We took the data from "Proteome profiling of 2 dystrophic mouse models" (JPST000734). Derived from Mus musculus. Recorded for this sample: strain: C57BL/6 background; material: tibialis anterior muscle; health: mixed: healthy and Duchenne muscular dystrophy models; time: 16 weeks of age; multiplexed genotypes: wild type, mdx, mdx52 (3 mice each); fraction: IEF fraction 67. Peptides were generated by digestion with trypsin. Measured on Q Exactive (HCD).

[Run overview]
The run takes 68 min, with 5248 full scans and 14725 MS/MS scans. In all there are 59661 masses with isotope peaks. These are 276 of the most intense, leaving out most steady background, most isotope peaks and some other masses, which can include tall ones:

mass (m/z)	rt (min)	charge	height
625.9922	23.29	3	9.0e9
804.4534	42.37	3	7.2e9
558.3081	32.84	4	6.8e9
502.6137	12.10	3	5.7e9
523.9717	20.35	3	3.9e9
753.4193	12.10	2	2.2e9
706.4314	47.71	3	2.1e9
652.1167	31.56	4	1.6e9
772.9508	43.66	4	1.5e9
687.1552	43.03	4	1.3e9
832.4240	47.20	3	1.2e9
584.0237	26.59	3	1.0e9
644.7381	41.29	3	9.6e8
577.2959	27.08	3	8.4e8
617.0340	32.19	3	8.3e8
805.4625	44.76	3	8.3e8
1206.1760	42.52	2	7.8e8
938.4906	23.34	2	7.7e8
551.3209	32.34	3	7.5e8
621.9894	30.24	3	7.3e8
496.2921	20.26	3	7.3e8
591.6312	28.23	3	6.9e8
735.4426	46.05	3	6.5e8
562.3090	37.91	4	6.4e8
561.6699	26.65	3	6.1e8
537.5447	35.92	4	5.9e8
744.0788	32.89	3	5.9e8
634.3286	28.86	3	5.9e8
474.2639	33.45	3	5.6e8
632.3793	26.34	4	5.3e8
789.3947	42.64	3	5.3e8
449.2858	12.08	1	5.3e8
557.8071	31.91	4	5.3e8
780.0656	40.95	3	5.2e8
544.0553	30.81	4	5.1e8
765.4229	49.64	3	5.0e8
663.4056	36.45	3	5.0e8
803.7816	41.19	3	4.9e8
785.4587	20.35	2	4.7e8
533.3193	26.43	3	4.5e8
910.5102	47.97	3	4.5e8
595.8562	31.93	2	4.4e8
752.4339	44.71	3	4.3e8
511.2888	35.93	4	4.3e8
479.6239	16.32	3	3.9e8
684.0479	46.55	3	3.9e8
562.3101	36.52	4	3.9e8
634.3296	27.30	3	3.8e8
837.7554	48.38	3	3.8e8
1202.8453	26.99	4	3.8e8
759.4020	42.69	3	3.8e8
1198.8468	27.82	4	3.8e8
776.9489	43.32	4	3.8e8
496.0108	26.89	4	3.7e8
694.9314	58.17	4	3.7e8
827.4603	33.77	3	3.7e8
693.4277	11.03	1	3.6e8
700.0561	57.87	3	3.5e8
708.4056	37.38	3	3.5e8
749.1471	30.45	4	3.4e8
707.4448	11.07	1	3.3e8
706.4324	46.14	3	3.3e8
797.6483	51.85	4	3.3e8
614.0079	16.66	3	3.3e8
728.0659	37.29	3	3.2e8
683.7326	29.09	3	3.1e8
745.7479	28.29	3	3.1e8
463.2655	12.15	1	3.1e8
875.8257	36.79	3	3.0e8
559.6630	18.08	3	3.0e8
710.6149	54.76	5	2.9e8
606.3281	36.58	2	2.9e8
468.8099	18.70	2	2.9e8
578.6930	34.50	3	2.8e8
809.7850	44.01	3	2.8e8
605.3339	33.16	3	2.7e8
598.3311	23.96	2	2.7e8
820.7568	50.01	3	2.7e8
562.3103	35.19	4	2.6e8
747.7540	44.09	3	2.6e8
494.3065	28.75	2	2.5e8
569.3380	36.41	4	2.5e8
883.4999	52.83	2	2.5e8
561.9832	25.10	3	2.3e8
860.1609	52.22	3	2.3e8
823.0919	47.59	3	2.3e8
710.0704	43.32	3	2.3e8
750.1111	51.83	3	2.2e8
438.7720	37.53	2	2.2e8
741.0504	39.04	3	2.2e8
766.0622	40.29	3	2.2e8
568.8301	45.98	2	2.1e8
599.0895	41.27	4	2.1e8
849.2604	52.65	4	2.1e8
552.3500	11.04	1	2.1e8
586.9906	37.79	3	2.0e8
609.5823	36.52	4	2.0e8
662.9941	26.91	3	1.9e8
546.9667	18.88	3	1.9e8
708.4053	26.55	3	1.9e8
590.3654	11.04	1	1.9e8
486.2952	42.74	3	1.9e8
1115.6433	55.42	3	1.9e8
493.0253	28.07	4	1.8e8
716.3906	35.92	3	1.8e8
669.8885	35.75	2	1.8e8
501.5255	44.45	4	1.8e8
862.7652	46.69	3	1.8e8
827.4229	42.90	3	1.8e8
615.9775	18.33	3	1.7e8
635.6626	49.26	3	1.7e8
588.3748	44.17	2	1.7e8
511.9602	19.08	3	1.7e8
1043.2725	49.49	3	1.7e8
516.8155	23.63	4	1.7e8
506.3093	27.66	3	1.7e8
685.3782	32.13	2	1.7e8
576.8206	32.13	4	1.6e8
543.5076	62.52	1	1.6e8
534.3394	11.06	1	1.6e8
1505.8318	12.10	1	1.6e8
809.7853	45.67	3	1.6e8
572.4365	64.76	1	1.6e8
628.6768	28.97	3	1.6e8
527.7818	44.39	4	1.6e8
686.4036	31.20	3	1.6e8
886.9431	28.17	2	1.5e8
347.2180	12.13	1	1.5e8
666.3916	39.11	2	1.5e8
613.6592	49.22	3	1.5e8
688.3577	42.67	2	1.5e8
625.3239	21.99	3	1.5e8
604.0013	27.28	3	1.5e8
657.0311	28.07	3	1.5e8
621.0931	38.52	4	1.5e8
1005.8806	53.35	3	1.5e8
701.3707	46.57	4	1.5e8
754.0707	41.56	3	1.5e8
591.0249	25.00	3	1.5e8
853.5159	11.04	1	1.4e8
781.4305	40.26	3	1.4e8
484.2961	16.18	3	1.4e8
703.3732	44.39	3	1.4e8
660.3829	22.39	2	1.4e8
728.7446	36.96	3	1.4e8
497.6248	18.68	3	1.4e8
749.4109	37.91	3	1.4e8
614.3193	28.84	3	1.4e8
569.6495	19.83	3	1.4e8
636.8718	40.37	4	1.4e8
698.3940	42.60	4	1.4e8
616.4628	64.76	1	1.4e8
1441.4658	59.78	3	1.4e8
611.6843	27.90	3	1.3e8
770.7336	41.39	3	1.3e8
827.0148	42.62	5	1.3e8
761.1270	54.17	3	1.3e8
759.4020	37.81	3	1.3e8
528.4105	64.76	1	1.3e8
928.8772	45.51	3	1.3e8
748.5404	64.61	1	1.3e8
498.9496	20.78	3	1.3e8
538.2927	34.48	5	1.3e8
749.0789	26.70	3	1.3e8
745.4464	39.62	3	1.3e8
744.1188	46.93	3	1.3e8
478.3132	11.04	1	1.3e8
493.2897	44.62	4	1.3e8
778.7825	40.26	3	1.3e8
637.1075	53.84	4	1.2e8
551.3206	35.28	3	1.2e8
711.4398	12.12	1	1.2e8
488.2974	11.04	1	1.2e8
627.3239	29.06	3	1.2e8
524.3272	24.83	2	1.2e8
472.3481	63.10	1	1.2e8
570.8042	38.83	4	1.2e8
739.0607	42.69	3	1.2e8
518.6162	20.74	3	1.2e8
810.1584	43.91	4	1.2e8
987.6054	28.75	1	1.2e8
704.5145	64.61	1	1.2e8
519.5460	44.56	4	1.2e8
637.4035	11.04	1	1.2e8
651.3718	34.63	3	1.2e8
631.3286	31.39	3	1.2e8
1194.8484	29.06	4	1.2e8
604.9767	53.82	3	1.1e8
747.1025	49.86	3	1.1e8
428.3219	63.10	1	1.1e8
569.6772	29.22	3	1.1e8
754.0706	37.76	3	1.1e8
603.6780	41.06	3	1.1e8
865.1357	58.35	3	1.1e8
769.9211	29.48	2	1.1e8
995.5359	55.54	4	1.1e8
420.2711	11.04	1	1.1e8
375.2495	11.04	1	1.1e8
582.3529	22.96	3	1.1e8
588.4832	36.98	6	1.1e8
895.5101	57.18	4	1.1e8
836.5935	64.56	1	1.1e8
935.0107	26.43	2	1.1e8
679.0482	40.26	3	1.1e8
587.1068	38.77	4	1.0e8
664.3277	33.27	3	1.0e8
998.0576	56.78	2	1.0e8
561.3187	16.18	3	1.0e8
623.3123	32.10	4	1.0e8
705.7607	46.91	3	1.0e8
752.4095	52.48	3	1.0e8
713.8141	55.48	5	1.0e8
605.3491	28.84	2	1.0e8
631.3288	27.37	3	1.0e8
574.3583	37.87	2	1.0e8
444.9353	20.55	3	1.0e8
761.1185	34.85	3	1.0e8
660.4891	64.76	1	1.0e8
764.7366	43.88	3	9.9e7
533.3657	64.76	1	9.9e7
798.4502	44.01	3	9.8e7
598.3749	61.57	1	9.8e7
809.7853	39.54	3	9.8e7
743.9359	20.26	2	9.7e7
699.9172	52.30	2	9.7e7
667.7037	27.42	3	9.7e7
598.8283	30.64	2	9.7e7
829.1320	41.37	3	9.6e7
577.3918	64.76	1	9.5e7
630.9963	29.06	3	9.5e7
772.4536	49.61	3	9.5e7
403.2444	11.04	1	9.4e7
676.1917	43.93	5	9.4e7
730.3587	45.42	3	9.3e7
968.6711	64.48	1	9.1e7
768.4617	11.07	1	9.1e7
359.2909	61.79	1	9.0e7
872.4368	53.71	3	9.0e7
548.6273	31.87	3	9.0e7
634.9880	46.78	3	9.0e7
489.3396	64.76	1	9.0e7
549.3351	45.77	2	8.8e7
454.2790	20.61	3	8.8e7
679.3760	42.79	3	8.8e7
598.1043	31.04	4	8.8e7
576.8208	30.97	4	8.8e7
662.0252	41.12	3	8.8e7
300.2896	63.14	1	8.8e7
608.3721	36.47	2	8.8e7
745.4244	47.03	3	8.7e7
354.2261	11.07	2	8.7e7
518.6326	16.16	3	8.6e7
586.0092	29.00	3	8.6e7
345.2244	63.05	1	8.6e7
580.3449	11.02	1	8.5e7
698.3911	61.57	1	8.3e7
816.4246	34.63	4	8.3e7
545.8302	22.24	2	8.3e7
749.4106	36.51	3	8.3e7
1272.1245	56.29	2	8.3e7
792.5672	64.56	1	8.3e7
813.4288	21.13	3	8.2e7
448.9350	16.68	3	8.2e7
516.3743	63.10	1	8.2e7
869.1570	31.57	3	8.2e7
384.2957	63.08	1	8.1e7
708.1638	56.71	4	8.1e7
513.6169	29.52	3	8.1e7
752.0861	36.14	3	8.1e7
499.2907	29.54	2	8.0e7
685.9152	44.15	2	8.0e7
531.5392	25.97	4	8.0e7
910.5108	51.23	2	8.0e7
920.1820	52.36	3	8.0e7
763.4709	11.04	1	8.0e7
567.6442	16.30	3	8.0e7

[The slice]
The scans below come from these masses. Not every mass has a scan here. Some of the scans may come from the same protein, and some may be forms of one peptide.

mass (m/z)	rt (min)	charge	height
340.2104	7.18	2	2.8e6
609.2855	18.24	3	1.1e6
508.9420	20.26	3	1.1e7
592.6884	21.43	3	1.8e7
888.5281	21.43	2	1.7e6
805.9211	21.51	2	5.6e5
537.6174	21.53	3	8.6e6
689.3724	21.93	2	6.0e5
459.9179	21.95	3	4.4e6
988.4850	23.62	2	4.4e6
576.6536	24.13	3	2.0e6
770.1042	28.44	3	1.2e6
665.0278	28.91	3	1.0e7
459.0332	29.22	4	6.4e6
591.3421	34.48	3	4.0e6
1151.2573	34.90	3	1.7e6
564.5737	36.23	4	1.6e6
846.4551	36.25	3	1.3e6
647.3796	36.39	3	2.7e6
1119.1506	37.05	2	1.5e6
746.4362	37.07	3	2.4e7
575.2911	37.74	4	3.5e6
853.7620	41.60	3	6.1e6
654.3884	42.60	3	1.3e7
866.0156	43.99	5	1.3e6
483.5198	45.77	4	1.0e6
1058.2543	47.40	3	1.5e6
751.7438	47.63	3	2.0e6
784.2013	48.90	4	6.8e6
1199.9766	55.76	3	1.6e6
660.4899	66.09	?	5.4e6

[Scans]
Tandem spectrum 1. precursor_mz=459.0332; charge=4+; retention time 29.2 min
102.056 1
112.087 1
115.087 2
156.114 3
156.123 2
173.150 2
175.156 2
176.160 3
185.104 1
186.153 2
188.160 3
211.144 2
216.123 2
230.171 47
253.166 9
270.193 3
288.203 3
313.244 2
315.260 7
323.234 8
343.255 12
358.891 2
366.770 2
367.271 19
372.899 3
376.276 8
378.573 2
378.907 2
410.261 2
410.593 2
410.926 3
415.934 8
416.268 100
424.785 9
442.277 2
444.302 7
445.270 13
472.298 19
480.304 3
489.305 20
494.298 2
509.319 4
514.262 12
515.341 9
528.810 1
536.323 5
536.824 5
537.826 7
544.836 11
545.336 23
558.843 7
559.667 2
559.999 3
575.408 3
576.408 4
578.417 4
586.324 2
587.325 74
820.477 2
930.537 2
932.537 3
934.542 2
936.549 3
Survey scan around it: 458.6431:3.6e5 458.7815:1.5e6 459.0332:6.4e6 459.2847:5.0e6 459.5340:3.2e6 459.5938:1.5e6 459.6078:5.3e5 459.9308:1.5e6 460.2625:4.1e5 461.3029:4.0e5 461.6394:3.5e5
Labelled peaks:
| m/z | ion |
|---|---|
| 376.276 | y1 |
| 367.271 | y2(2+) |
| 424.785 | y3(2+) |
| 489.305 | y4(2+) |
| 378.573 | y5(3+) |
| 416.268 | y6(3+) |
| 343.255 | b1 |
| 472.298 | b2 |
| 587.325 | b3 |
| 480.304 | y4-H2O(2+) |
| 558.843 | y5-NH3(2+) |
| 315.260 | a1 |
| 444.302 | a2 |
| 270.193 | internal IR |
| 514.262 | internal EDIR |
| 102.056 | immonium E |
| 112.087 | immonium R-NH3 |
| 230.171 | intact tag |
| 378.907 | y5(3+)+i |
Leading candidate: [TMT6plex]-LEDIREDK[TMT6plex]K[TMT6plex]
Confidence: 99%
From: Xin actin-binding repeat-containing protein 2 (Xirp2, Q4U4S6)

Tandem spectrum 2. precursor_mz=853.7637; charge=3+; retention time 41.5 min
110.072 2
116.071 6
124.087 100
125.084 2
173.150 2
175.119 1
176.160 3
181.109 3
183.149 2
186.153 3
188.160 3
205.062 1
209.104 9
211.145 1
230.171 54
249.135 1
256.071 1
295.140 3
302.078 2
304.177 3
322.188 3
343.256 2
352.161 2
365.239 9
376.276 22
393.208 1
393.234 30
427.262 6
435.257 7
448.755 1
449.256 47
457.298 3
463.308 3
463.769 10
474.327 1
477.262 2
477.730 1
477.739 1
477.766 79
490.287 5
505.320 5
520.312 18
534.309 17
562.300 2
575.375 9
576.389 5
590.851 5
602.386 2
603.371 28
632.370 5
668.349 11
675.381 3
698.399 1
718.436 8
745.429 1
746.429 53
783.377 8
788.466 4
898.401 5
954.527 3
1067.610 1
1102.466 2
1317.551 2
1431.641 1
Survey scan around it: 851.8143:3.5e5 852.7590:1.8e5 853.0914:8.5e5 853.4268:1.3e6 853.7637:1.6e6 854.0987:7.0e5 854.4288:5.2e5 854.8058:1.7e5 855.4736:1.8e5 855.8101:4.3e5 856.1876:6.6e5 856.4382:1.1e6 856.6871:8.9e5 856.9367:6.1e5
Labelled peaks: no ion series assigned
Leading candidate: no confident match

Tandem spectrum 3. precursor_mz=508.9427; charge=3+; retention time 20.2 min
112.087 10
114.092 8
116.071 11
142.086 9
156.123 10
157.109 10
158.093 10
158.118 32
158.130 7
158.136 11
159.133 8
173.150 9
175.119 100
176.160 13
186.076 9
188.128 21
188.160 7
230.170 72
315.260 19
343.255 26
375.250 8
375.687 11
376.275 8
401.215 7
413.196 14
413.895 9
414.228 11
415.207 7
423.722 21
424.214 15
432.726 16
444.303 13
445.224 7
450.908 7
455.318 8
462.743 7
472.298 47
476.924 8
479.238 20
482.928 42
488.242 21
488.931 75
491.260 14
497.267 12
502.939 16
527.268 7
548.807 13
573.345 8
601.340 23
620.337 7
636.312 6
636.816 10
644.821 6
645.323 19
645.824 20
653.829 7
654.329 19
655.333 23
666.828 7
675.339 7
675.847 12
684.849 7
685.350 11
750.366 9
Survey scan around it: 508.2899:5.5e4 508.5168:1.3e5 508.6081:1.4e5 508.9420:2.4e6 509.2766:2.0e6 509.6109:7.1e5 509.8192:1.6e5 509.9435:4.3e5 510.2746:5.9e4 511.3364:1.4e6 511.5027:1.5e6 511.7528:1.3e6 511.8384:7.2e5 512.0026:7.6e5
Labelled peaks: no ion series assigned
Leading candidate: no peptide assigned

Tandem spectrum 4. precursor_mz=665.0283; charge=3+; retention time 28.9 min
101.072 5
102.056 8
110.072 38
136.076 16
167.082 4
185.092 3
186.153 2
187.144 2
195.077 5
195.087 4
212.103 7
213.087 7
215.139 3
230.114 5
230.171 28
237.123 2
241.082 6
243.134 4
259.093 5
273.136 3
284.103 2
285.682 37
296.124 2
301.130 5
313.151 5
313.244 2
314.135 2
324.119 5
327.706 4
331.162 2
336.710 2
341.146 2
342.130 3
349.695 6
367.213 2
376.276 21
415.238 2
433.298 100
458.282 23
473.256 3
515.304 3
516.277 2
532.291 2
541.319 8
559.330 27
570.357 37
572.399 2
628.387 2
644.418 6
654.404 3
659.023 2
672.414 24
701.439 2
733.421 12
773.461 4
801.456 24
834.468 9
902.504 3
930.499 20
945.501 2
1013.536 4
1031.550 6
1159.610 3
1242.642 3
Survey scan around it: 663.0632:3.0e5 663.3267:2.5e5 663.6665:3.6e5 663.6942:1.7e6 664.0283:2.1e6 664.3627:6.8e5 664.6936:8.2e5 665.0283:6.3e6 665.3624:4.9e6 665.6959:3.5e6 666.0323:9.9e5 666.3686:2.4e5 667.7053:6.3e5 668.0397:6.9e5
Labelled peaks:
| m/z | ion |
|---|---|
| 376.276 | y1 |
| 433.298 | y2 |
| 570.357 | y3 |
| 285.682 | y3(2+) |
| 733.421 | y4 |
| 367.213 | y4(2+) |
| 834.468 | y5 |
| 532.291 | y7(2+) |
| 458.282 | b1 |
| 559.330 | b2 |
| 672.414 | b3 |
| 336.710 | b3(2+) |
| 801.456 | b4 |
| 930.499 | b5 |
| 1031.550 | b6 |
| 516.277 | b6(2+) |
| 1159.610 | b7 |
| 945.501 | y6-NH3 |
| 473.256 | y6-NH3(2+) |
| 541.319 | b2-H2O |
| 654.404 | b3-H2O |
| 327.706 | b3-H2O(2+) |
| 1013.536 | b6-H2O |
| 1242.642 | b8-H2O |
| 644.418 | a3 |
| 773.461 | a4 |
| 902.504 | a5 |
| 659.023 | p-H2O(3+) |
| 187.144 | internal TL-CO |
| 195.087 | internal HG |
| 212.103 | internal TQ-H2O |
| 215.139 | internal TL |
| 230.114 | internal TQ |
| 241.082 | internal EE-H2O |
| 243.134 | internal LE |
| 259.093 | internal EE |
| 273.136 | internal YH-CO |
| 301.130 | internal YH |
| 313.151 | internal TQT-H2O |
| 331.162 | internal TQT |
| 101.072 | immonium Q |
| 102.056 | immonium E |
| 110.072 | immonium H |
| 136.076 | immonium Y |
| 230.171 | intact tag |
Leading candidate: [TMT6plex]-K[Succinyl]TLEETQTYHGK[TMT6plex]
Confidence: 90%
From: Myomesin-1 (Myom1, Q62234)

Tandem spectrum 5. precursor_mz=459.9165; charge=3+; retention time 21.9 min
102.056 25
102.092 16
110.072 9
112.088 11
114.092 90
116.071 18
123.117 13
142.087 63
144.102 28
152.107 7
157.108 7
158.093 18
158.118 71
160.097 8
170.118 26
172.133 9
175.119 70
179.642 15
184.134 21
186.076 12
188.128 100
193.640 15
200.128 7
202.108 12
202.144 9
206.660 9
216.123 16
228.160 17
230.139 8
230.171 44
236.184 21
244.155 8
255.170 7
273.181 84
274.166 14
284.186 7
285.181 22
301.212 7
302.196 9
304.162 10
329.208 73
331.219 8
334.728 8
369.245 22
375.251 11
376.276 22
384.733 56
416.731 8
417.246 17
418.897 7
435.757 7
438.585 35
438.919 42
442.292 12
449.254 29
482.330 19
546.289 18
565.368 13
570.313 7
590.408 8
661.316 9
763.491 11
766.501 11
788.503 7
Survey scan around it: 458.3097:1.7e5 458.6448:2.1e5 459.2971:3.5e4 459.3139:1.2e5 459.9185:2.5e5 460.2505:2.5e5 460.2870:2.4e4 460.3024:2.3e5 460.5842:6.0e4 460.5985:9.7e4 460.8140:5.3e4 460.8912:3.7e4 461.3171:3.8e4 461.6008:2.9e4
Labelled peaks:
| m/z | ion |
|---|---|
| 175.119 | y1 |
| 304.162 | y2 |
| 417.246 | y3 |
| 546.289 | y4 |
| 661.316 | y5 |
| 193.640 | b1(2+) |
| 416.731 | b5(2+) |
| 157.108 | y1-H2O |
| 158.093 | y1-NH3 |
| 482.330 | b2-NH3 |
| 438.585 | p-CH4SO(3+) |
| 102.056 | immonium E |
| 112.088 | immonium R-NH3 |
| 230.171 | intact tag |
| 438.919 | p-CH4SO(3+)+i |
Leading candidate: [TMT6plex]-RLM[Oxidation]ADELER
Confidence: 90%
From: Protein diaphanous homolog 1 (Diaph1, Q5DTQ4)

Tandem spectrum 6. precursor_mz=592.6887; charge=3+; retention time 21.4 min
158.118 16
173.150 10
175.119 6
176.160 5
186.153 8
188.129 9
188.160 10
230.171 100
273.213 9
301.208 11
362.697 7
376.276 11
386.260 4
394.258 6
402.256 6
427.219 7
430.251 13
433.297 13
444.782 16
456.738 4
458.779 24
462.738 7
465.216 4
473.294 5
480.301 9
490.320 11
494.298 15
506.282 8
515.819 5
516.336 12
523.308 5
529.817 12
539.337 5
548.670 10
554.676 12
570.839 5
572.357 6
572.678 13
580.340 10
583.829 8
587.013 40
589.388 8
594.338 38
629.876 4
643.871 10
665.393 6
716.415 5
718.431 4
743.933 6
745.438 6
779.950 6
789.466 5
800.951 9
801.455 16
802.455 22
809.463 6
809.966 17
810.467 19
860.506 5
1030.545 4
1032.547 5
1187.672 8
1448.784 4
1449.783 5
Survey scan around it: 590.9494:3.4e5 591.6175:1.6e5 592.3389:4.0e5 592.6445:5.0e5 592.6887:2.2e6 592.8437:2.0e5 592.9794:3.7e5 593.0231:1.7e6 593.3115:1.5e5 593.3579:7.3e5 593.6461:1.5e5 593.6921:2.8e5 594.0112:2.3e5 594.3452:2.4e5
Labelled peaks:
| m/z | ion |
|---|---|
| 490.320 | y2 |
| 589.388 | y3 |
| 718.431 | y4 |
| 789.466 | y5 |
| 860.506 | y6 |
| 301.208 | b1 |
| 430.251 | b2 |
| 394.258 | b3(2+) |
| 458.779 | b4(2+) |
| 494.298 | b5(2+) |
| 529.817 | b6(2+) |
| 1187.672 | b7 |
| 594.338 | b7(2+) |
| 643.871 | b8(2+) |
| 473.294 | y2-NH3 |
| 572.357 | y3-NH3 |
| 665.393 | y8-NH3(2+) |
| 273.213 | a1 |
| 402.256 | a2 |
| 587.013 | p-NH3(3+) |
| 230.171 | intact tag |
Leading candidate: [TMT6plex]-AEK[TMT6plex]EAAEVK[TMT6plex]N
Confidence: 99%
From: Mitochondrial proton/calcium exchanger protein (Letm1, Q9Z2I0)

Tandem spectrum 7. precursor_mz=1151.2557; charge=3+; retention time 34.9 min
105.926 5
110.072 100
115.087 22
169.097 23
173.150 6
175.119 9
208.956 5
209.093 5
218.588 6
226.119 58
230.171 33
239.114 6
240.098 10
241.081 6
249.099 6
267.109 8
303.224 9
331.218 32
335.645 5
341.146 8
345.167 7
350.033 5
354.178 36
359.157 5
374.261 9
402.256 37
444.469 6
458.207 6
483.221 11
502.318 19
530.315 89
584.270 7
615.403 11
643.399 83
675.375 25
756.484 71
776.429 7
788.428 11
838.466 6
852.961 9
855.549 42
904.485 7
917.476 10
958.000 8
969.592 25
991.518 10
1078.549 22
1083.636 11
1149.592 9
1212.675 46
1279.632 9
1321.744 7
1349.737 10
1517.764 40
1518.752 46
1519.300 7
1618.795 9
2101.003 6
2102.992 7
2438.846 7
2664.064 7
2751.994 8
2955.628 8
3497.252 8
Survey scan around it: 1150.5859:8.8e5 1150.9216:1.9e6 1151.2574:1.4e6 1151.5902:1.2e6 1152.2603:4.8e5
Labelled peaks: no ion series assigned
Leading candidate: no confident match

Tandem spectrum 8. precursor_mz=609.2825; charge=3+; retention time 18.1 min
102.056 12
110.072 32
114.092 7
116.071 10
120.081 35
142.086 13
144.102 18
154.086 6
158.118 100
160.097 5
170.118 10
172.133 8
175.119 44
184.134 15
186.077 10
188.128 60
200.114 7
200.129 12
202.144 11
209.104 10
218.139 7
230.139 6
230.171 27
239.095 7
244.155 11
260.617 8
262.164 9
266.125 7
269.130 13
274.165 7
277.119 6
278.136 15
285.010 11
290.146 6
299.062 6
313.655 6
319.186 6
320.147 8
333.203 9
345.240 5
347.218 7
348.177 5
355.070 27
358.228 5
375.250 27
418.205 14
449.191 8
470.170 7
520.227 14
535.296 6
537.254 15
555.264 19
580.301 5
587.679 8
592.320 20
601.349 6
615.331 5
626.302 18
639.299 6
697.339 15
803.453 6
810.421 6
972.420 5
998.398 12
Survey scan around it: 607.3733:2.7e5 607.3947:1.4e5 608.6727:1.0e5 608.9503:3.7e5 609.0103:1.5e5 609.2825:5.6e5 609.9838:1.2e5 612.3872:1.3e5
Labelled peaks: no ion series assigned
Leading candidate: no reliable match

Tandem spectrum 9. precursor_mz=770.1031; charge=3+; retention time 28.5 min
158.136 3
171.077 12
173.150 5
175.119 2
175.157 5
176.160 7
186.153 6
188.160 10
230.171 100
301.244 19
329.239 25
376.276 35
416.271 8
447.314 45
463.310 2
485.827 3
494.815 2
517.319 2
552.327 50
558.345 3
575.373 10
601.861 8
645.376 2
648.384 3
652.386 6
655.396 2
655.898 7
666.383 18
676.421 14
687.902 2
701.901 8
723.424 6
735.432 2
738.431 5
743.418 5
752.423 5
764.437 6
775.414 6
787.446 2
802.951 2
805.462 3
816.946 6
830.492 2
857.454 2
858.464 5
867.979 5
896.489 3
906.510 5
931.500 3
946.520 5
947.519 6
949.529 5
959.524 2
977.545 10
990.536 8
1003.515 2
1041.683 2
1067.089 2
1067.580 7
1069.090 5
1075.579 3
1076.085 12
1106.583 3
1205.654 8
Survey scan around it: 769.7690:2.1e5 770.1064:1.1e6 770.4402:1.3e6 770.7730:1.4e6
Labelled peaks:
| m/z | ion |
|---|---|
| 376.276 | y1 |
| 447.314 | y2 |
| 575.373 | y3 |
| 676.421 | y4 |
| 805.462 | y5 |
| 906.510 | y6 |
| 977.545 | y7 |
| 1106.583 | y8 |
| 1205.654 | y9 |
| 867.979 | y12(2+) |
| 896.489 | y13(2+) |
| 990.536 | y15(2+) |
| 329.239 | b1 |
| 416.271 | b2 |
| 517.319 | b3 |
| 494.815 | b6(2+) |
| 552.327 | b7(2+) |
| 601.861 | b8(2+) |
| 666.383 | b9(2+) |
| 701.901 | b10(2+) |
| 752.423 | b11(2+) |
| 816.946 | b12(2+) |
| 931.500 | b14(2+) |
| 558.345 | y3-NH3 |
| 787.446 | y5-H2O |
| 743.418 | b11-H2O(2+) |
| 858.464 | b13-H2O(2+) |
| 301.244 | a1 |
| 230.171 | intact tag |
Leading candidate: [TMT6plex]-VSTGGK[TMT6plex]DVEATETQAK[TMT6plex]
Confidence: 99%
From: Transforming growth factor-beta receptor-associated protein 1 (Tgfbrap1, Q3UR70)

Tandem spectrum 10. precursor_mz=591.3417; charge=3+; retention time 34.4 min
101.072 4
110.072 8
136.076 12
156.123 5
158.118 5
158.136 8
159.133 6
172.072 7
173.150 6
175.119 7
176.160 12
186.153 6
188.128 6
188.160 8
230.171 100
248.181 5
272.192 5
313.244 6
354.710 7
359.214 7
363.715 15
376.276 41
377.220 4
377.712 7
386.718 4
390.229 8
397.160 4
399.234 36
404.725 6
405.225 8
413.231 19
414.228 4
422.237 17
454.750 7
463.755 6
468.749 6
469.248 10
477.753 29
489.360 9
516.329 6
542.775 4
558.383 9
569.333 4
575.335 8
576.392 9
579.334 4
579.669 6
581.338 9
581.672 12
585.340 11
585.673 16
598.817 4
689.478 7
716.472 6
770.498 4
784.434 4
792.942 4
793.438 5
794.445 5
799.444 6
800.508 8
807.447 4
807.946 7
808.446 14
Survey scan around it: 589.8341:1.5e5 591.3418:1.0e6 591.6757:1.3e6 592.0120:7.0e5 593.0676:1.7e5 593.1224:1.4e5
Labelled peaks: no ion series assigned
Leading candidate: unknown

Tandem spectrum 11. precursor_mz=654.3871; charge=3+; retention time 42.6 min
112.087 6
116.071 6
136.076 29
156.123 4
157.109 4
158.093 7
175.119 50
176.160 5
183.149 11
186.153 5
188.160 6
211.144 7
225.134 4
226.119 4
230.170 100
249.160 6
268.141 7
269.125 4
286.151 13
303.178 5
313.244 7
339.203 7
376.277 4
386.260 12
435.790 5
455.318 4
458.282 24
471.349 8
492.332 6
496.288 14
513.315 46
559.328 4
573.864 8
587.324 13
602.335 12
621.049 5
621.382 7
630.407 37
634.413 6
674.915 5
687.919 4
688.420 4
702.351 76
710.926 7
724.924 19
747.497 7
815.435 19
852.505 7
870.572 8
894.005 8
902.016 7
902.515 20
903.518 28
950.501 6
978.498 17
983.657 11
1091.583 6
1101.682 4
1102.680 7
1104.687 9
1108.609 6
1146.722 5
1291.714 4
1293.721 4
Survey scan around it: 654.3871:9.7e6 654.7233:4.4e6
Labelled peaks:
| m/z | ion |
|---|---|
| 175.119 | y1 |
| 303.178 | y2 |
| 513.315 | y4 |
| 870.572 | y5 |
| 435.790 | y5(2+) |
| 983.657 | y6 |
| 492.332 | y6(2+) |
| 1146.722 | y7 |
| 573.864 | y7(2+) |
| 630.407 | y8(2+) |
| 687.919 | y9(2+) |
| 458.282 | b1 |
| 587.324 | b2 |
| 702.351 | b3 |
| 815.435 | b4 |
| 978.498 | b5 |
| 1091.583 | b6 |
| 724.924 | b7(2+) |
| 157.109 | y1-H2O |
| 158.093 | y1-NH3 |
| 286.151 | y2-NH3 |
| 496.288 | y4-NH3 |
| 559.328 | a2 |
| 950.501 | a5 |
| 183.149 | internal PI-CO |
| 211.144 | internal PI |
| 339.203 | internal PIQ |
| 455.318 | internal K[TMT6plex]P |
| 471.349 | internal LK[TMT6plex] |
| 634.413 | internal YLK[TMT6plex] |
| 747.497 | internal LYLK[TMT6plex] |
| 112.087 | immonium R-NH3 |
| 136.076 | immonium Y |
| 230.170 | intact tag |
| 688.420 | y9(2+)+i |
Leading candidate: [TMT6plex]-K[Succinyl]EDLYLK[TMT6plex]PIQR
Confidence: 90%
From: Elongation factor 2 (Eef2, P58252)

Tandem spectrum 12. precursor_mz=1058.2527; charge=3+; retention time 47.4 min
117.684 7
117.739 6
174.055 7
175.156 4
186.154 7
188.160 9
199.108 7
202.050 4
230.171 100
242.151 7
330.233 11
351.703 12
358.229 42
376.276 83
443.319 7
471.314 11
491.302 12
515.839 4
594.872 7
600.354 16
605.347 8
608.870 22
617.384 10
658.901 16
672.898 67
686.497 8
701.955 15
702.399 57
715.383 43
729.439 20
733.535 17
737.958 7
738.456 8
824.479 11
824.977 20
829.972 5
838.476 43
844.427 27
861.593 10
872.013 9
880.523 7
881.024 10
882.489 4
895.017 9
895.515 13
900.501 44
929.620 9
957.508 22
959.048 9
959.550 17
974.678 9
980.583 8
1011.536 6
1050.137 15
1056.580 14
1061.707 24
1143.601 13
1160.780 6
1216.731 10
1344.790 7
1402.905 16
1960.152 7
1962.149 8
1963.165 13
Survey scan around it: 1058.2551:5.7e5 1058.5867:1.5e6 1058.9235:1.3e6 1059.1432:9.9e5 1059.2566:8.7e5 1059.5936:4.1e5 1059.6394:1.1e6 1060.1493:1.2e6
Labelled peaks:
| m/z | ion |
|---|---|
| 376.276 | y1 |
| 491.302 | y2 |
| 605.347 | y3 |
| 702.399 | y4 |
| 351.703 | y4(2+) |
| 900.501 | y6 |
| 686.497 | b2 |
| 929.620 | b5 |
| 515.839 | b6(2+) |
| 1216.731 | b8 |
| 608.870 | b8(2+) |
| 1344.790 | b9 |
| 672.898 | b9(2+) |
| 729.439 | b10(2+) |
| 838.476 | b11(2+) |
| 895.017 | b12(2+) |
| 959.048 | b13(2+) |
| 882.489 | y6-H2O |
| 1011.536 | y7-H2O |
| 600.354 | b8-NH3(2+) |
| 199.108 | internal PT |
| 242.151 | internal QI |
| 230.171 | intact tag |
| 895.515 | b12(2+)+i |
| 959.550 | b13(2+)+i |
Leading candidate: [TMT6plex]-VK[TMT6plex]SGVTGEQIW[Dioxidation]LQINEPTPNDK[TMT6plex]
Confidence: 90%
From: Myomesin-1 (Myom1, Q62234)

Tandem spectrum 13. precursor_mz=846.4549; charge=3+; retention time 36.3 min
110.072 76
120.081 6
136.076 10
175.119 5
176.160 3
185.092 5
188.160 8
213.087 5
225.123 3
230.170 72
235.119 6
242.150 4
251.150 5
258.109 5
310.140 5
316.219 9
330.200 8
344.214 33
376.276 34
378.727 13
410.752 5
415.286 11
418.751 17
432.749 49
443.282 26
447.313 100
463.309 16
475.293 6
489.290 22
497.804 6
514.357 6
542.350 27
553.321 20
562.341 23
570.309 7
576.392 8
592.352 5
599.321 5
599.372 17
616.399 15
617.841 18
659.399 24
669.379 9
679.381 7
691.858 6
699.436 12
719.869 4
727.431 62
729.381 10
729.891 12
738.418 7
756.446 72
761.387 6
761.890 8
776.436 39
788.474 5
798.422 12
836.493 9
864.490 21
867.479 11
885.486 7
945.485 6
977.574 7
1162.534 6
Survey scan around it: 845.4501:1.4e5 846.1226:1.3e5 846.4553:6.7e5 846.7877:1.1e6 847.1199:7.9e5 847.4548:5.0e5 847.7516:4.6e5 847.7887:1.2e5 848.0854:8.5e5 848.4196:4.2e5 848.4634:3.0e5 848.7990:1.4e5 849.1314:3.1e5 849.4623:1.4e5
Labelled peaks:
| m/z | ion |
|---|---|
| 376.276 | y1 |
| 447.313 | y2 |
| 562.341 | y3 |
| 659.399 | y4 |
| 330.200 | y4(2+) |
| 756.446 | y5 |
| 378.727 | y5(2+) |
| 885.486 | y6 |
| 344.214 | b1 |
| 443.282 | b2 |
| 542.350 | b3 |
| 599.372 | b4 |
| 727.431 | b5 |
| 864.490 | b6 |
| 432.749 | b6(2+) |
| 977.574 | b7 |
| 489.290 | b7(2+) |
| 553.321 | b8(2+) |
| 617.841 | b9(2+) |
| 719.869 | b11(2+) |
| 867.479 | y6-H2O |
| 570.309 | y9-NH3(2+) |
| 761.387 | b12-H2O(2+) |
| 316.219 | a1 |
| 415.286 | a2 |
| 514.357 | a3 |
| 699.436 | a5 |
| 836.493 | a6 |
| 185.092 | internal PD-CO |
| 213.087 | internal PD |
| 242.150 | internal LQ |
| 251.150 | internal HL |
| 258.109 | internal QE |
| 310.140 | internal PPD |
| 110.072 | immonium H |
| 230.170 | intact tag |
| 761.890 | b12-H2O(2+)+i |
Leading candidate: [TMT6plex]-NVVGQHLQEM[Oxidation]GTIEPPDAK[TMT6plex]
Confidence: 99%
From: SUN domain-containing protein 1 (Sun1, Q9D666)

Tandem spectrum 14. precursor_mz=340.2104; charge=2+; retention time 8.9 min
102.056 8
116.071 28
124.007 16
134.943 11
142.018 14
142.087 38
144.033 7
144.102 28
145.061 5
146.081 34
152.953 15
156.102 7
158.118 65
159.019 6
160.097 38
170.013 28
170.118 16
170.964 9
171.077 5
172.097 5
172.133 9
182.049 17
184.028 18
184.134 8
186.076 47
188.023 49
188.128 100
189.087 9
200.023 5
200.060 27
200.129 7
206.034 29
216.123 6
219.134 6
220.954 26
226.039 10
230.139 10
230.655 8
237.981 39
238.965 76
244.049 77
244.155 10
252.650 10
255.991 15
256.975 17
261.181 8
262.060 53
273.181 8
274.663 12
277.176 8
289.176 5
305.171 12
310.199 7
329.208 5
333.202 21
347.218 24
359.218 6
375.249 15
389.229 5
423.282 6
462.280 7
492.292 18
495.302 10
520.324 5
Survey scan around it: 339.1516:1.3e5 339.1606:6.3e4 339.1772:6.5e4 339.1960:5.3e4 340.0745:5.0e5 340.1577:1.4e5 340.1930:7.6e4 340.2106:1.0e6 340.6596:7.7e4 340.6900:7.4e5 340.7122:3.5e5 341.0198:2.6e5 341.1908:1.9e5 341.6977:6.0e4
Labelled peaks: no ion series assigned
Leading candidate: unknown

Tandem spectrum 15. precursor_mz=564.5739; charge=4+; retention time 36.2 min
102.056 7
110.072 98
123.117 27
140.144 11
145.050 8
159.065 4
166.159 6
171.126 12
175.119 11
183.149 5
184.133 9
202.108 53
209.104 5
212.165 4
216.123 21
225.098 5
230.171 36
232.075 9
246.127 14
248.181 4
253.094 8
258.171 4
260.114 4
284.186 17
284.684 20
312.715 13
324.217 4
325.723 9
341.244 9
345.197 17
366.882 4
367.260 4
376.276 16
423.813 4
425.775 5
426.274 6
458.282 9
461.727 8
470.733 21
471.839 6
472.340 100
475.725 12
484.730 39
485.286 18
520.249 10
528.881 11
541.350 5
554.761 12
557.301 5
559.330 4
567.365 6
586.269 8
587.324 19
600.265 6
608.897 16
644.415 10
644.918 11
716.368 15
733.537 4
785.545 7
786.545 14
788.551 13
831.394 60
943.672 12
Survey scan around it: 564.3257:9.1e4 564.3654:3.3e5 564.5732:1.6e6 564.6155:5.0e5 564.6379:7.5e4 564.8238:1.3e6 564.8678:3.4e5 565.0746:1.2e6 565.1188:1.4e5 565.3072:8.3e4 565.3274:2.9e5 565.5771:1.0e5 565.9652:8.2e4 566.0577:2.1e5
Labelled peaks:
| m/z | ion |
|---|---|
| 376.276 | y1 |
| 733.537 | y2 |
| 423.813 | y3(2+) |
| 943.672 | y4 |
| 472.340 | y4(2+) |
| 528.881 | y5(2+) |
| 608.897 | y6(2+) |
| 644.415 | y7(2+) |
| 345.197 | b1 |
| 458.282 | b2 |
| 587.324 | b3 |
| 716.368 | b4 |
| 831.394 | b5 |
| 484.730 | b6(2+) |
| 520.249 | b7(2+) |
| 600.265 | b8(2+) |
| 475.725 | b6-H2O(2+) |
| 559.330 | a3 |
| 209.104 | internal HA |
| 225.098 | internal DH-CO |
| 232.075 | internal AC[Carbamidomethyl] |
| 253.094 | internal DH |
| 102.056 | immonium E |
| 110.072 | immonium H |
| 230.171 | intact tag |
| 644.918 | y7(2+)+i |
Leading candidate: [TMT6plex]-DLEEDHAC[Carbamidomethyl]IPIK[TMT6plex]K[TMT6plex]
Confidence: 99%
From: Elongation factor 2 (Eef2, P58252)

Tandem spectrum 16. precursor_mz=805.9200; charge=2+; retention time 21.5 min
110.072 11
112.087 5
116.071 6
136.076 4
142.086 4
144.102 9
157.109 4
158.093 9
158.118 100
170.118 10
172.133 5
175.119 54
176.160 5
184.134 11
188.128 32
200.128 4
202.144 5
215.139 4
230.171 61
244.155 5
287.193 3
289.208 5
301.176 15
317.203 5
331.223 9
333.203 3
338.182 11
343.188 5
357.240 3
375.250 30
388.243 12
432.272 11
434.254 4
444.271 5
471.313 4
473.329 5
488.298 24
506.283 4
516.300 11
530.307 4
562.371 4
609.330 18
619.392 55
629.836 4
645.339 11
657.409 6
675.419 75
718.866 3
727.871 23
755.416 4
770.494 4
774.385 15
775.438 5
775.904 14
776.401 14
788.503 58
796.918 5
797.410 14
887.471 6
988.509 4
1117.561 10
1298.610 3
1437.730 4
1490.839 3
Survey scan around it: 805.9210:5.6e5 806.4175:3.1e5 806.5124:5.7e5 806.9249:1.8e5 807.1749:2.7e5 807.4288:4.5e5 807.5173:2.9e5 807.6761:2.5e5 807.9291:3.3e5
Labelled peaks:
| m/z | ion |
|---|---|
| 175.119 | y1 |
| 331.223 | y2 |
| 317.203 | b1 |
| 388.243 | b2 |
| 516.300 | b3 |
| 645.339 | b4 |
| 774.385 | b5 |
| 887.471 | b6 |
| 988.509 | b7 |
| 1117.561 | b8 |
| 718.866 | b10(2+) |
| 157.109 | y1-H2O |
| 158.093 | y1-NH3 |
| 289.208 | a1 |
| 796.918 | p-H2O(2+) |
| 797.410 | p-NH3(2+) |
| 112.087 | immonium R-NH3 |
| 136.076 | immonium Y |
| 230.171 | intact tag |
Leading candidate: [TMT6plex]-SAQEEITEYRR
Confidence: 99%
From: Neurofilament heavy polypeptide (Nefh, P19246)

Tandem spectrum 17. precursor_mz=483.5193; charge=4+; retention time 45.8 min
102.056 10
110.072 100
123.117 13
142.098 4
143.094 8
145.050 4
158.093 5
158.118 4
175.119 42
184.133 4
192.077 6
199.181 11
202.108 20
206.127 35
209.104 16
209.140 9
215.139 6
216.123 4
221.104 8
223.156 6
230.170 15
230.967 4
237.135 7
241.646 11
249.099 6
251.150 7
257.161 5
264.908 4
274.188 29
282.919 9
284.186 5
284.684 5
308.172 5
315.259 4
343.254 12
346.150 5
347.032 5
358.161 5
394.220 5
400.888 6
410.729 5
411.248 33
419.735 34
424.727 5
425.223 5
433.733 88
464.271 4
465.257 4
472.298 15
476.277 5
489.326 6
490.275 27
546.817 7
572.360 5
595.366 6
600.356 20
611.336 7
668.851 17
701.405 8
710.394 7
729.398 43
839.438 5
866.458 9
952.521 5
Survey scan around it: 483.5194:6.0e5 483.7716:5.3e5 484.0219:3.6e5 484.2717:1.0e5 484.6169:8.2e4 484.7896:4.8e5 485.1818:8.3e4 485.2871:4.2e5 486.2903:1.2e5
Labelled peaks:
| m/z | ion |
|---|---|
| 175.119 | y1 |
| 274.188 | y2 |
| 411.248 | y3 |
| 206.127 | y3(2+) |
| 241.646 | y4(2+) |
| 595.366 | y5 |
| 710.394 | y6 |
| 839.438 | y7 |
| 952.521 | y8 |
| 343.254 | b1 |
| 472.298 | b2 |
| 600.356 | b3 |
| 729.398 | b4 |
| 866.458 | b5 |
| 433.733 | b5(2+) |
| 490.275 | b6(2+) |
| 546.817 | b7(2+) |
| 611.336 | b8(2+) |
| 668.851 | b9(2+) |
| 158.093 | y1-NH3 |
| 257.161 | y2-NH3 |
| 394.220 | y3-NH3 |
| 464.271 | y4-H2O |
| 465.257 | y4-NH3 |
| 424.727 | b5-H2O(2+) |
| 425.223 | b5-NH3(2+) |
| 315.259 | a1 |
| 572.360 | a3 |
| 701.405 | a4 |
| 209.104 | internal AH |
| 209.140 | internal HV-CO |
| 223.156 | internal HL-CO |
| 237.135 | internal HV |
| 251.150 | internal HL |
| 308.172 | internal AHV |
| 358.161 | internal LED |
| 102.056 | immonium E |
| 110.072 | immonium H |
| 230.170 | intact tag |
Leading candidate: [TMT6plex]-LEQEHLLEDIAHVR
Confidence: 99%
From: Neurofilament heavy polypeptide (Nefh, P19246)

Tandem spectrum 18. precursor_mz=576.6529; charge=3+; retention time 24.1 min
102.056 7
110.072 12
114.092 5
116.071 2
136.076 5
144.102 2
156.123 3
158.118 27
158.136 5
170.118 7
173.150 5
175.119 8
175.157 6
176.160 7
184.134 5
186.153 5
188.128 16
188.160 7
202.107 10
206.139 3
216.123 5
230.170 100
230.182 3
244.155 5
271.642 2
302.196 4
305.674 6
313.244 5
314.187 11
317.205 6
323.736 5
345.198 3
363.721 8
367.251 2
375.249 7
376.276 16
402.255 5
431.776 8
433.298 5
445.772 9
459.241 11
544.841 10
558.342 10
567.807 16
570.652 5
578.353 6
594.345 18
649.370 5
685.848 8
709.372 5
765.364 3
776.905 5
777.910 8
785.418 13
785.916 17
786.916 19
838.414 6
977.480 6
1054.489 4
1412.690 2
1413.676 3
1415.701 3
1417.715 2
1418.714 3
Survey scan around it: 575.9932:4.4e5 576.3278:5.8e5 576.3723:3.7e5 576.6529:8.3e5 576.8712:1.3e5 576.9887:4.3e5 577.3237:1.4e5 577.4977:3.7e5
Labelled peaks:
| m/z | ion |
|---|---|
| 376.276 | y1 |
| 594.345 | y2 |
| 709.372 | y3 |
| 838.414 | y4 |
| 1054.489 | y6 |
| 317.205 | b1 |
| 445.772 | b4(2+) |
| 567.807 | b6(2+) |
| 570.652 | p-H2O(3+) |
| 102.056 | immonium E |
| 230.170 | intact tag |
Leading candidate: [TMT6plex]-SK[TMT6plex]SEEDW[Dioxidation]K[TMT6plex]
Confidence: 90%
From: Oxysterol-binding protein-related protein 1 (Osbpl1a, Q91XL9)

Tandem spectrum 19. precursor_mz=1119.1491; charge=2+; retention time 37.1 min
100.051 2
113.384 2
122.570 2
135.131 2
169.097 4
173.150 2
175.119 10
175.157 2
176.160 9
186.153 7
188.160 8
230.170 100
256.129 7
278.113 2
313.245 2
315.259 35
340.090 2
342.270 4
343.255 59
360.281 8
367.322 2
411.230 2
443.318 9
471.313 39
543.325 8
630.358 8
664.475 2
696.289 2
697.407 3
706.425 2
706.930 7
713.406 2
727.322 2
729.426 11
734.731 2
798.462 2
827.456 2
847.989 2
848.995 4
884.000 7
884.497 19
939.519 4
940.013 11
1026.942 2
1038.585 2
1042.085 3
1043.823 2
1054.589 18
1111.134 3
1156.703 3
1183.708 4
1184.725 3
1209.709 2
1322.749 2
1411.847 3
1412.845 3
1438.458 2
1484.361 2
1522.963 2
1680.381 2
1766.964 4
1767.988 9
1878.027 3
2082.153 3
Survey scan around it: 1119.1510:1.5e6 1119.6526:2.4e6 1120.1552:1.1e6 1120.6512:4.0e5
Labelled peaks:
| m/z | ion |
|---|---|
| 175.119 | y1 |
| 543.325 | y5 |
| 630.358 | y6 |
| 729.426 | y7 |
| 1054.589 | y10 |
| 1411.847 | y11 |
| 706.425 | y11(2+) |
| 884.000 | y14(2+) |
| 343.255 | b1 |
| 471.313 | b2 |
| 697.407 | b4 |
| 1183.708 | b6 |
| 847.989 | b11(2+) |
| 939.519 | y9-H2O |
| 1878.027 | y15-NH3 |
| 315.259 | a1 |
| 443.318 | a2 |
| 169.097 | internal PA |
| 256.129 | internal SPA |
| 713.406 | internal PEEK[TMT6plex] |
| 230.170 | intact tag |
| 1412.845 | y11+i |
Leading candidate: [TMT6plex]-IQPEEK[TMT6plex]PVEVSPAVTR
Confidence: 99%
From: Spartin (Spart, Q8R1X6)

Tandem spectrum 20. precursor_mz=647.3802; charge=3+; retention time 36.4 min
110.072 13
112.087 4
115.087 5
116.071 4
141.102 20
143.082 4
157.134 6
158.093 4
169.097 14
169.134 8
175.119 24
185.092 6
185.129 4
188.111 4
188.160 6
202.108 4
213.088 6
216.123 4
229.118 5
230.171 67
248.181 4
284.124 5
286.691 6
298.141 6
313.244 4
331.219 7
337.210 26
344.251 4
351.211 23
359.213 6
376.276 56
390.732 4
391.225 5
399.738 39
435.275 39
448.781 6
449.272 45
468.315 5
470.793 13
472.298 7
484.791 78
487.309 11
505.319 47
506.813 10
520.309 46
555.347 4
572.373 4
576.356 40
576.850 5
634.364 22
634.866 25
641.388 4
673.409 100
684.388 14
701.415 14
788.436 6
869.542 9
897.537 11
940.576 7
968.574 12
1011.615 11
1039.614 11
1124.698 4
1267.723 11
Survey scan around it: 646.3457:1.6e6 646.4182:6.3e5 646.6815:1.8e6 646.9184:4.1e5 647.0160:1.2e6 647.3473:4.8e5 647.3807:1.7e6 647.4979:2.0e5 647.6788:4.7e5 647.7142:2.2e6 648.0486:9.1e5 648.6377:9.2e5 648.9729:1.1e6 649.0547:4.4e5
Labelled peaks:
| m/z | ion |
|---|---|
| 376.276 | y1 |
| 505.319 | y2 |
| 576.356 | y3 |
| 673.409 | y4 |
| 337.210 | y4(2+) |
| 788.436 | y5 |
| 572.373 | b3 |
| 286.691 | b3(2+) |
| 701.415 | b4 |
| 351.211 | b4(2+) |
| 399.738 | b5(2+) |
| 897.537 | b6 |
| 449.272 | b6(2+) |
| 968.574 | b7 |
| 484.791 | b7(2+) |
| 1039.614 | b8 |
| 520.309 | b8(2+) |
| 576.850 | b9(2+) |
| 1267.723 | b10 |
| 634.364 | b10(2+) |
| 487.309 | y2-H2O |
| 468.315 | b2-NH3 |
| 555.347 | b3-NH3 |
| 684.388 | b4-NH3 |
| 390.732 | b5-H2O(2+) |
| 391.225 | b5-NH3(2+) |
| 869.542 | a6 |
| 940.576 | a7 |
| 1011.615 | a8 |
| 115.087 | internal AA-CO |
| 141.102 | internal PA-CO |
| 143.082 | internal AA |
| 157.134 | internal AL-CO |
| 169.097 | internal PA |
| 185.092 | internal DP-CO |
| 185.129 | internal AL |
| 213.088 | internal DP |
| 229.118 | internal LD |
| 284.124 | internal DPA |
| 298.141 | internal PAE |
| 112.087 | immonium R-NH3 |
| 230.171 | intact tag |
| 634.866 | b10(2+)+i |
Leading candidate: [TMT6plex]-RVSEPVAALDPAEK[TMT6plex]
Confidence: 99%
From: Myomesin-1 (Myom1, Q62234)

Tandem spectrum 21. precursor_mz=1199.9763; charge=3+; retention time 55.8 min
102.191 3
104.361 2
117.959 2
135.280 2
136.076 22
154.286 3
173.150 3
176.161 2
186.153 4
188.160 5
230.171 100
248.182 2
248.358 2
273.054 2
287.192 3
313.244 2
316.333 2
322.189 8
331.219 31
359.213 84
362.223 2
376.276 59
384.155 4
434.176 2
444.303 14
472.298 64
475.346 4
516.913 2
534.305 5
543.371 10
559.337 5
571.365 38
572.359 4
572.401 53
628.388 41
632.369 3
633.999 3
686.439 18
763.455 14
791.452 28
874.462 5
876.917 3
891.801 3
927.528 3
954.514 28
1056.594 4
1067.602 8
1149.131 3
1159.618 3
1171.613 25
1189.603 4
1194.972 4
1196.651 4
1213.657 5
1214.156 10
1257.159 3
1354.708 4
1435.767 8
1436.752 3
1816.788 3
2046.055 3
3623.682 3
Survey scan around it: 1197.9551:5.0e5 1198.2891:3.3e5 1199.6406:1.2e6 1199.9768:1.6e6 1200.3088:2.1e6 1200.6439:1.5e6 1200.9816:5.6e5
Labelled peaks:
| m/z | ion |
|---|---|
| 376.276 | y1 |
| 475.346 | y2 |
| 572.401 | y3 |
| 686.439 | y4 |
| 1171.613 | y8 |
| 359.213 | b1 |
| 472.298 | b2 |
| 571.365 | b3 |
| 628.388 | b4 |
| 791.452 | b5 |
| 954.514 | b6 |
| 1067.602 | b7 |
| 1196.651 | b8 |
| 1354.708 | b10 |
| 1149.131 | b17(2+) |
| 1213.657 | b18(2+) |
| 1257.159 | y19-NH3(2+) |
| 1435.767 | b11-H2O |
| 331.219 | a1 |
| 444.303 | a2 |
| 543.371 | a3 |
| 763.455 | a5 |
| 384.155 | internal GYY |
| 559.337 | internal GSGK[TMT6plex] |
| 136.076 | immonium Y |
| 230.171 | intact tag |
| 1214.156 | b18(2+)+i |
Leading candidate: [TMT6plex]-ELVGYYIEASVVGSGK[TMT6plex]WEPC[Carbamidomethyl]NNNPVK[TMT6plex] picked at isotope +1
Confidence: 99%
From: Myomesin-1 (Myom1, Q62234)

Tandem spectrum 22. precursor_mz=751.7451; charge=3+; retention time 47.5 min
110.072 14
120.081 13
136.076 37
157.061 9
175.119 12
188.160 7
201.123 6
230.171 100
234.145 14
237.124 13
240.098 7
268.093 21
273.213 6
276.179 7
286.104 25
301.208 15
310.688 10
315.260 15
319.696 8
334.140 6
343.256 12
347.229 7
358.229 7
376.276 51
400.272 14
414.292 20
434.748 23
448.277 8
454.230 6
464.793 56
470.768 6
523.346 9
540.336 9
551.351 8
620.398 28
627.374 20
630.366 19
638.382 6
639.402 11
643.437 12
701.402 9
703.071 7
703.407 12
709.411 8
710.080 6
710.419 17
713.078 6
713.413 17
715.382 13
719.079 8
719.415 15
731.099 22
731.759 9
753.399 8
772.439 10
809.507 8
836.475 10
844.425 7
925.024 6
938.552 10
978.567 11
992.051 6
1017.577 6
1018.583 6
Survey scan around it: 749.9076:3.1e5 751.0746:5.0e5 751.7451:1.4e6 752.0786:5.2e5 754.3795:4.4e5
Labelled peaks:
| m/z | ion |
|---|---|
| 376.276 | y1 |
| 523.346 | y2 |
| 620.398 | y3 |
| 301.208 | b1 |
| 414.292 | b2 |
| 551.351 | b3 |
| 276.179 | b3(2+) |
| 638.382 | b4 |
| 319.696 | b4(2+) |
| 310.688 | b4-H2O(2+) |
| 434.748 | b6-H2O(2+) |
| 273.213 | a1 |
| 110.072 | immonium H |
| 120.081 | immonium F |
| 230.171 | intact tag |
Leading candidate: [TMT6plex]-ALHSFTAETSEDLPFK[TMT6plex] picked at isotope +2
Confidence: 65%
Next best: another sequence or form (prob. 35%)
From: SH3 domain-containing protein 19 (Sh3d19, Q91X43), if the peptide is right

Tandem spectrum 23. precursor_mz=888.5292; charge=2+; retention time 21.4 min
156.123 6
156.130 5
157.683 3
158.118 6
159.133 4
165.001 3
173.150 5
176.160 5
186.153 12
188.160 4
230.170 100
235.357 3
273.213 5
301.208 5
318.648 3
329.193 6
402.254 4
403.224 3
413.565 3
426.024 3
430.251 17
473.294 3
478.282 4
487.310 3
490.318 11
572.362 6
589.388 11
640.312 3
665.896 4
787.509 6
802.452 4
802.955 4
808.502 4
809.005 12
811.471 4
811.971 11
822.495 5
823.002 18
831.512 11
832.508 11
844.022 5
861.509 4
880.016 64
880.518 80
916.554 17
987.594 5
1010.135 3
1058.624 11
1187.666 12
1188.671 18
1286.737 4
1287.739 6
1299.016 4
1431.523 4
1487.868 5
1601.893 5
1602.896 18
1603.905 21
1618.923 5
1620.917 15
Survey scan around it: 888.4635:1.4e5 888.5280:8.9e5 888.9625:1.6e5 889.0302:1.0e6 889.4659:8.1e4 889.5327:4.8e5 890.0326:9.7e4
Same neutral mass as scan 6, in a different charge state and at about the same time. Shared peaks include scan 6's b1, b2, b7, y2 and y3.
Labelled peaks:
| m/z | ion |
|---|---|
| 490.318 | y2 |
| 589.388 | y3 |
| 301.208 | b1 |
| 430.251 | b2 |
| 787.509 | b3 |
| 916.554 | b4 |
| 987.594 | b5 |
| 1058.624 | b6 |
| 1187.666 | b7 |
| 1286.737 | b8 |
| 822.495 | b9(2+) |
| 473.294 | y2-NH3 |
| 572.362 | y3-NH3 |
| 273.213 | a1 |
| 402.254 | a2 |
| 880.016 | p-NH3(2+) |
| 230.170 | intact tag |
| 880.518 | p-NH3(2+)+i |
| 1287.739 | b8+i |
Leading candidate: [TMT6plex]-AEK[TMT6plex]EAAEVK[TMT6plex]N
Confidence: 99%
From: Mitochondrial proton/calcium exchanger protein (Letm1, Q9Z2I0)

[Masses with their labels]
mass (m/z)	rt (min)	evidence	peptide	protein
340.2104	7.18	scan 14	not assigned	-
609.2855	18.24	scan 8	not assigned	-
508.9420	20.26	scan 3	not assigned	-
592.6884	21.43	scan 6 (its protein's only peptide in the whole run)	[TMT6plex]-AEK[TMT6plex]EAAEVK[TMT6plex]N	Letm1 (rests on one peptide)
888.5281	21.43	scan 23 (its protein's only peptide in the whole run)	[TMT6plex]-AEK[TMT6plex]EAAEVK[TMT6plex]N	Letm1 (rests on one peptide)
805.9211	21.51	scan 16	[TMT6plex]-SAQEEITEYRR	Nefh
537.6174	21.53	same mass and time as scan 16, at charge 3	[TMT6plex]-SAQEEITEYRR	Nefh
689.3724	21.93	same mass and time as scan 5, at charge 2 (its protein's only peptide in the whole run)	[TMT6plex]-RLM[Oxidation]ADELER	Diaph1 (rests on one peptide)
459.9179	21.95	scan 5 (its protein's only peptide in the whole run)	[TMT6plex]-RLM[Oxidation]ADELER	Diaph1 (rests on one peptide)
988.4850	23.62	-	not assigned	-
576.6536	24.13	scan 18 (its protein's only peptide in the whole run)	[TMT6plex]-SK[TMT6plex]SEEDW[Dioxidation]K[TMT6plex]	Osbpl1a (rests on one peptide)
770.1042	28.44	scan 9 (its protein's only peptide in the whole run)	[TMT6plex]-VSTGGK[TMT6plex]DVEATETQAK[TMT6plex]	Tgfbrap1 (rests on one peptide)
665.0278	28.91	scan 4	[TMT6plex]-K[Succinyl]TLEETQTYHGK[TMT6plex]	Myom1
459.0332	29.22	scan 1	[TMT6plex]-LEDIREDK[TMT6plex]K[TMT6plex]	Xirp2
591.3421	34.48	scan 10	not assigned	-
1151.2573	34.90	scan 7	not assigned	-
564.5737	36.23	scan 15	[TMT6plex]-DLEEDHAC[Carbamidomethyl]IPIK[TMT6plex]K[TMT6plex]	Eef2
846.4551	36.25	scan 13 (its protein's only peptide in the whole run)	[TMT6plex]-NVVGQHLQEM[Oxidation]GTIEPPDAK[TMT6plex]	Sun1 (rests on one peptide)
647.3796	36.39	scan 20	[TMT6plex]-RVSEPVAALDPAEK[TMT6plex]	Myom1
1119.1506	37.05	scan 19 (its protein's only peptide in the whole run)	[TMT6plex]-IQPEEK[TMT6plex]PVEVSPAVTR	Spart (rests on one peptide)
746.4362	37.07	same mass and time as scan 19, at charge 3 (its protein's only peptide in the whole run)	[TMT6plex]-IQPEEK[TMT6plex]PVEVSPAVTR	Spart (rests on one peptide)
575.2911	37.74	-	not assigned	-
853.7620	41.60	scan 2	not assigned	-
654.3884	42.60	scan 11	[TMT6plex]-K[Succinyl]EDLYLK[TMT6plex]PIQR	Eef2
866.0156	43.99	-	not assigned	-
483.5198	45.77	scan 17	[TMT6plex]-LEQEHLLEDIAHVR	Nefh
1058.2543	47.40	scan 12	[TMT6plex]-VK[TMT6plex]SGVTGEQIW[Dioxidation]LQINEPTPNDK[TMT6plex]	Myom1
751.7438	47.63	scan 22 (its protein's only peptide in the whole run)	[TMT6plex]-ALHSFTAETSEDLPFK[TMT6plex] picked at isotope +2 (uncertain)	Sh3d19, if the peptide is right (rests on one peptide)
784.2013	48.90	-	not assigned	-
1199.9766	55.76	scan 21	[TMT6plex]-ELVGYYIEASVVGSGK[TMT6plex]WEPC[Carbamidomethyl]NNNPVK[TMT6plex] picked at isotope +1	Myom1
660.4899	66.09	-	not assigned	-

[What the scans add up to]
- Scans 4, 12, 20 and 21: 4 peptides of Myomesin-1 (Myom1, Q62234). These scans cover residues 237-248, 577-590, 747-772 and 1487-1508 of its 1667 residues.
- Scans 11 and 15: 2 peptides of Elongation factor 2 (Eef2, P58252). These scans cover residues 439-449 and 560-572 of its 858 residues.
- Scans 16 and 17: 2 peptides of Neurofilament heavy polypeptide (Nefh, P19246). These scans cover residues 167-180 and 311-321 of its 1090 residues.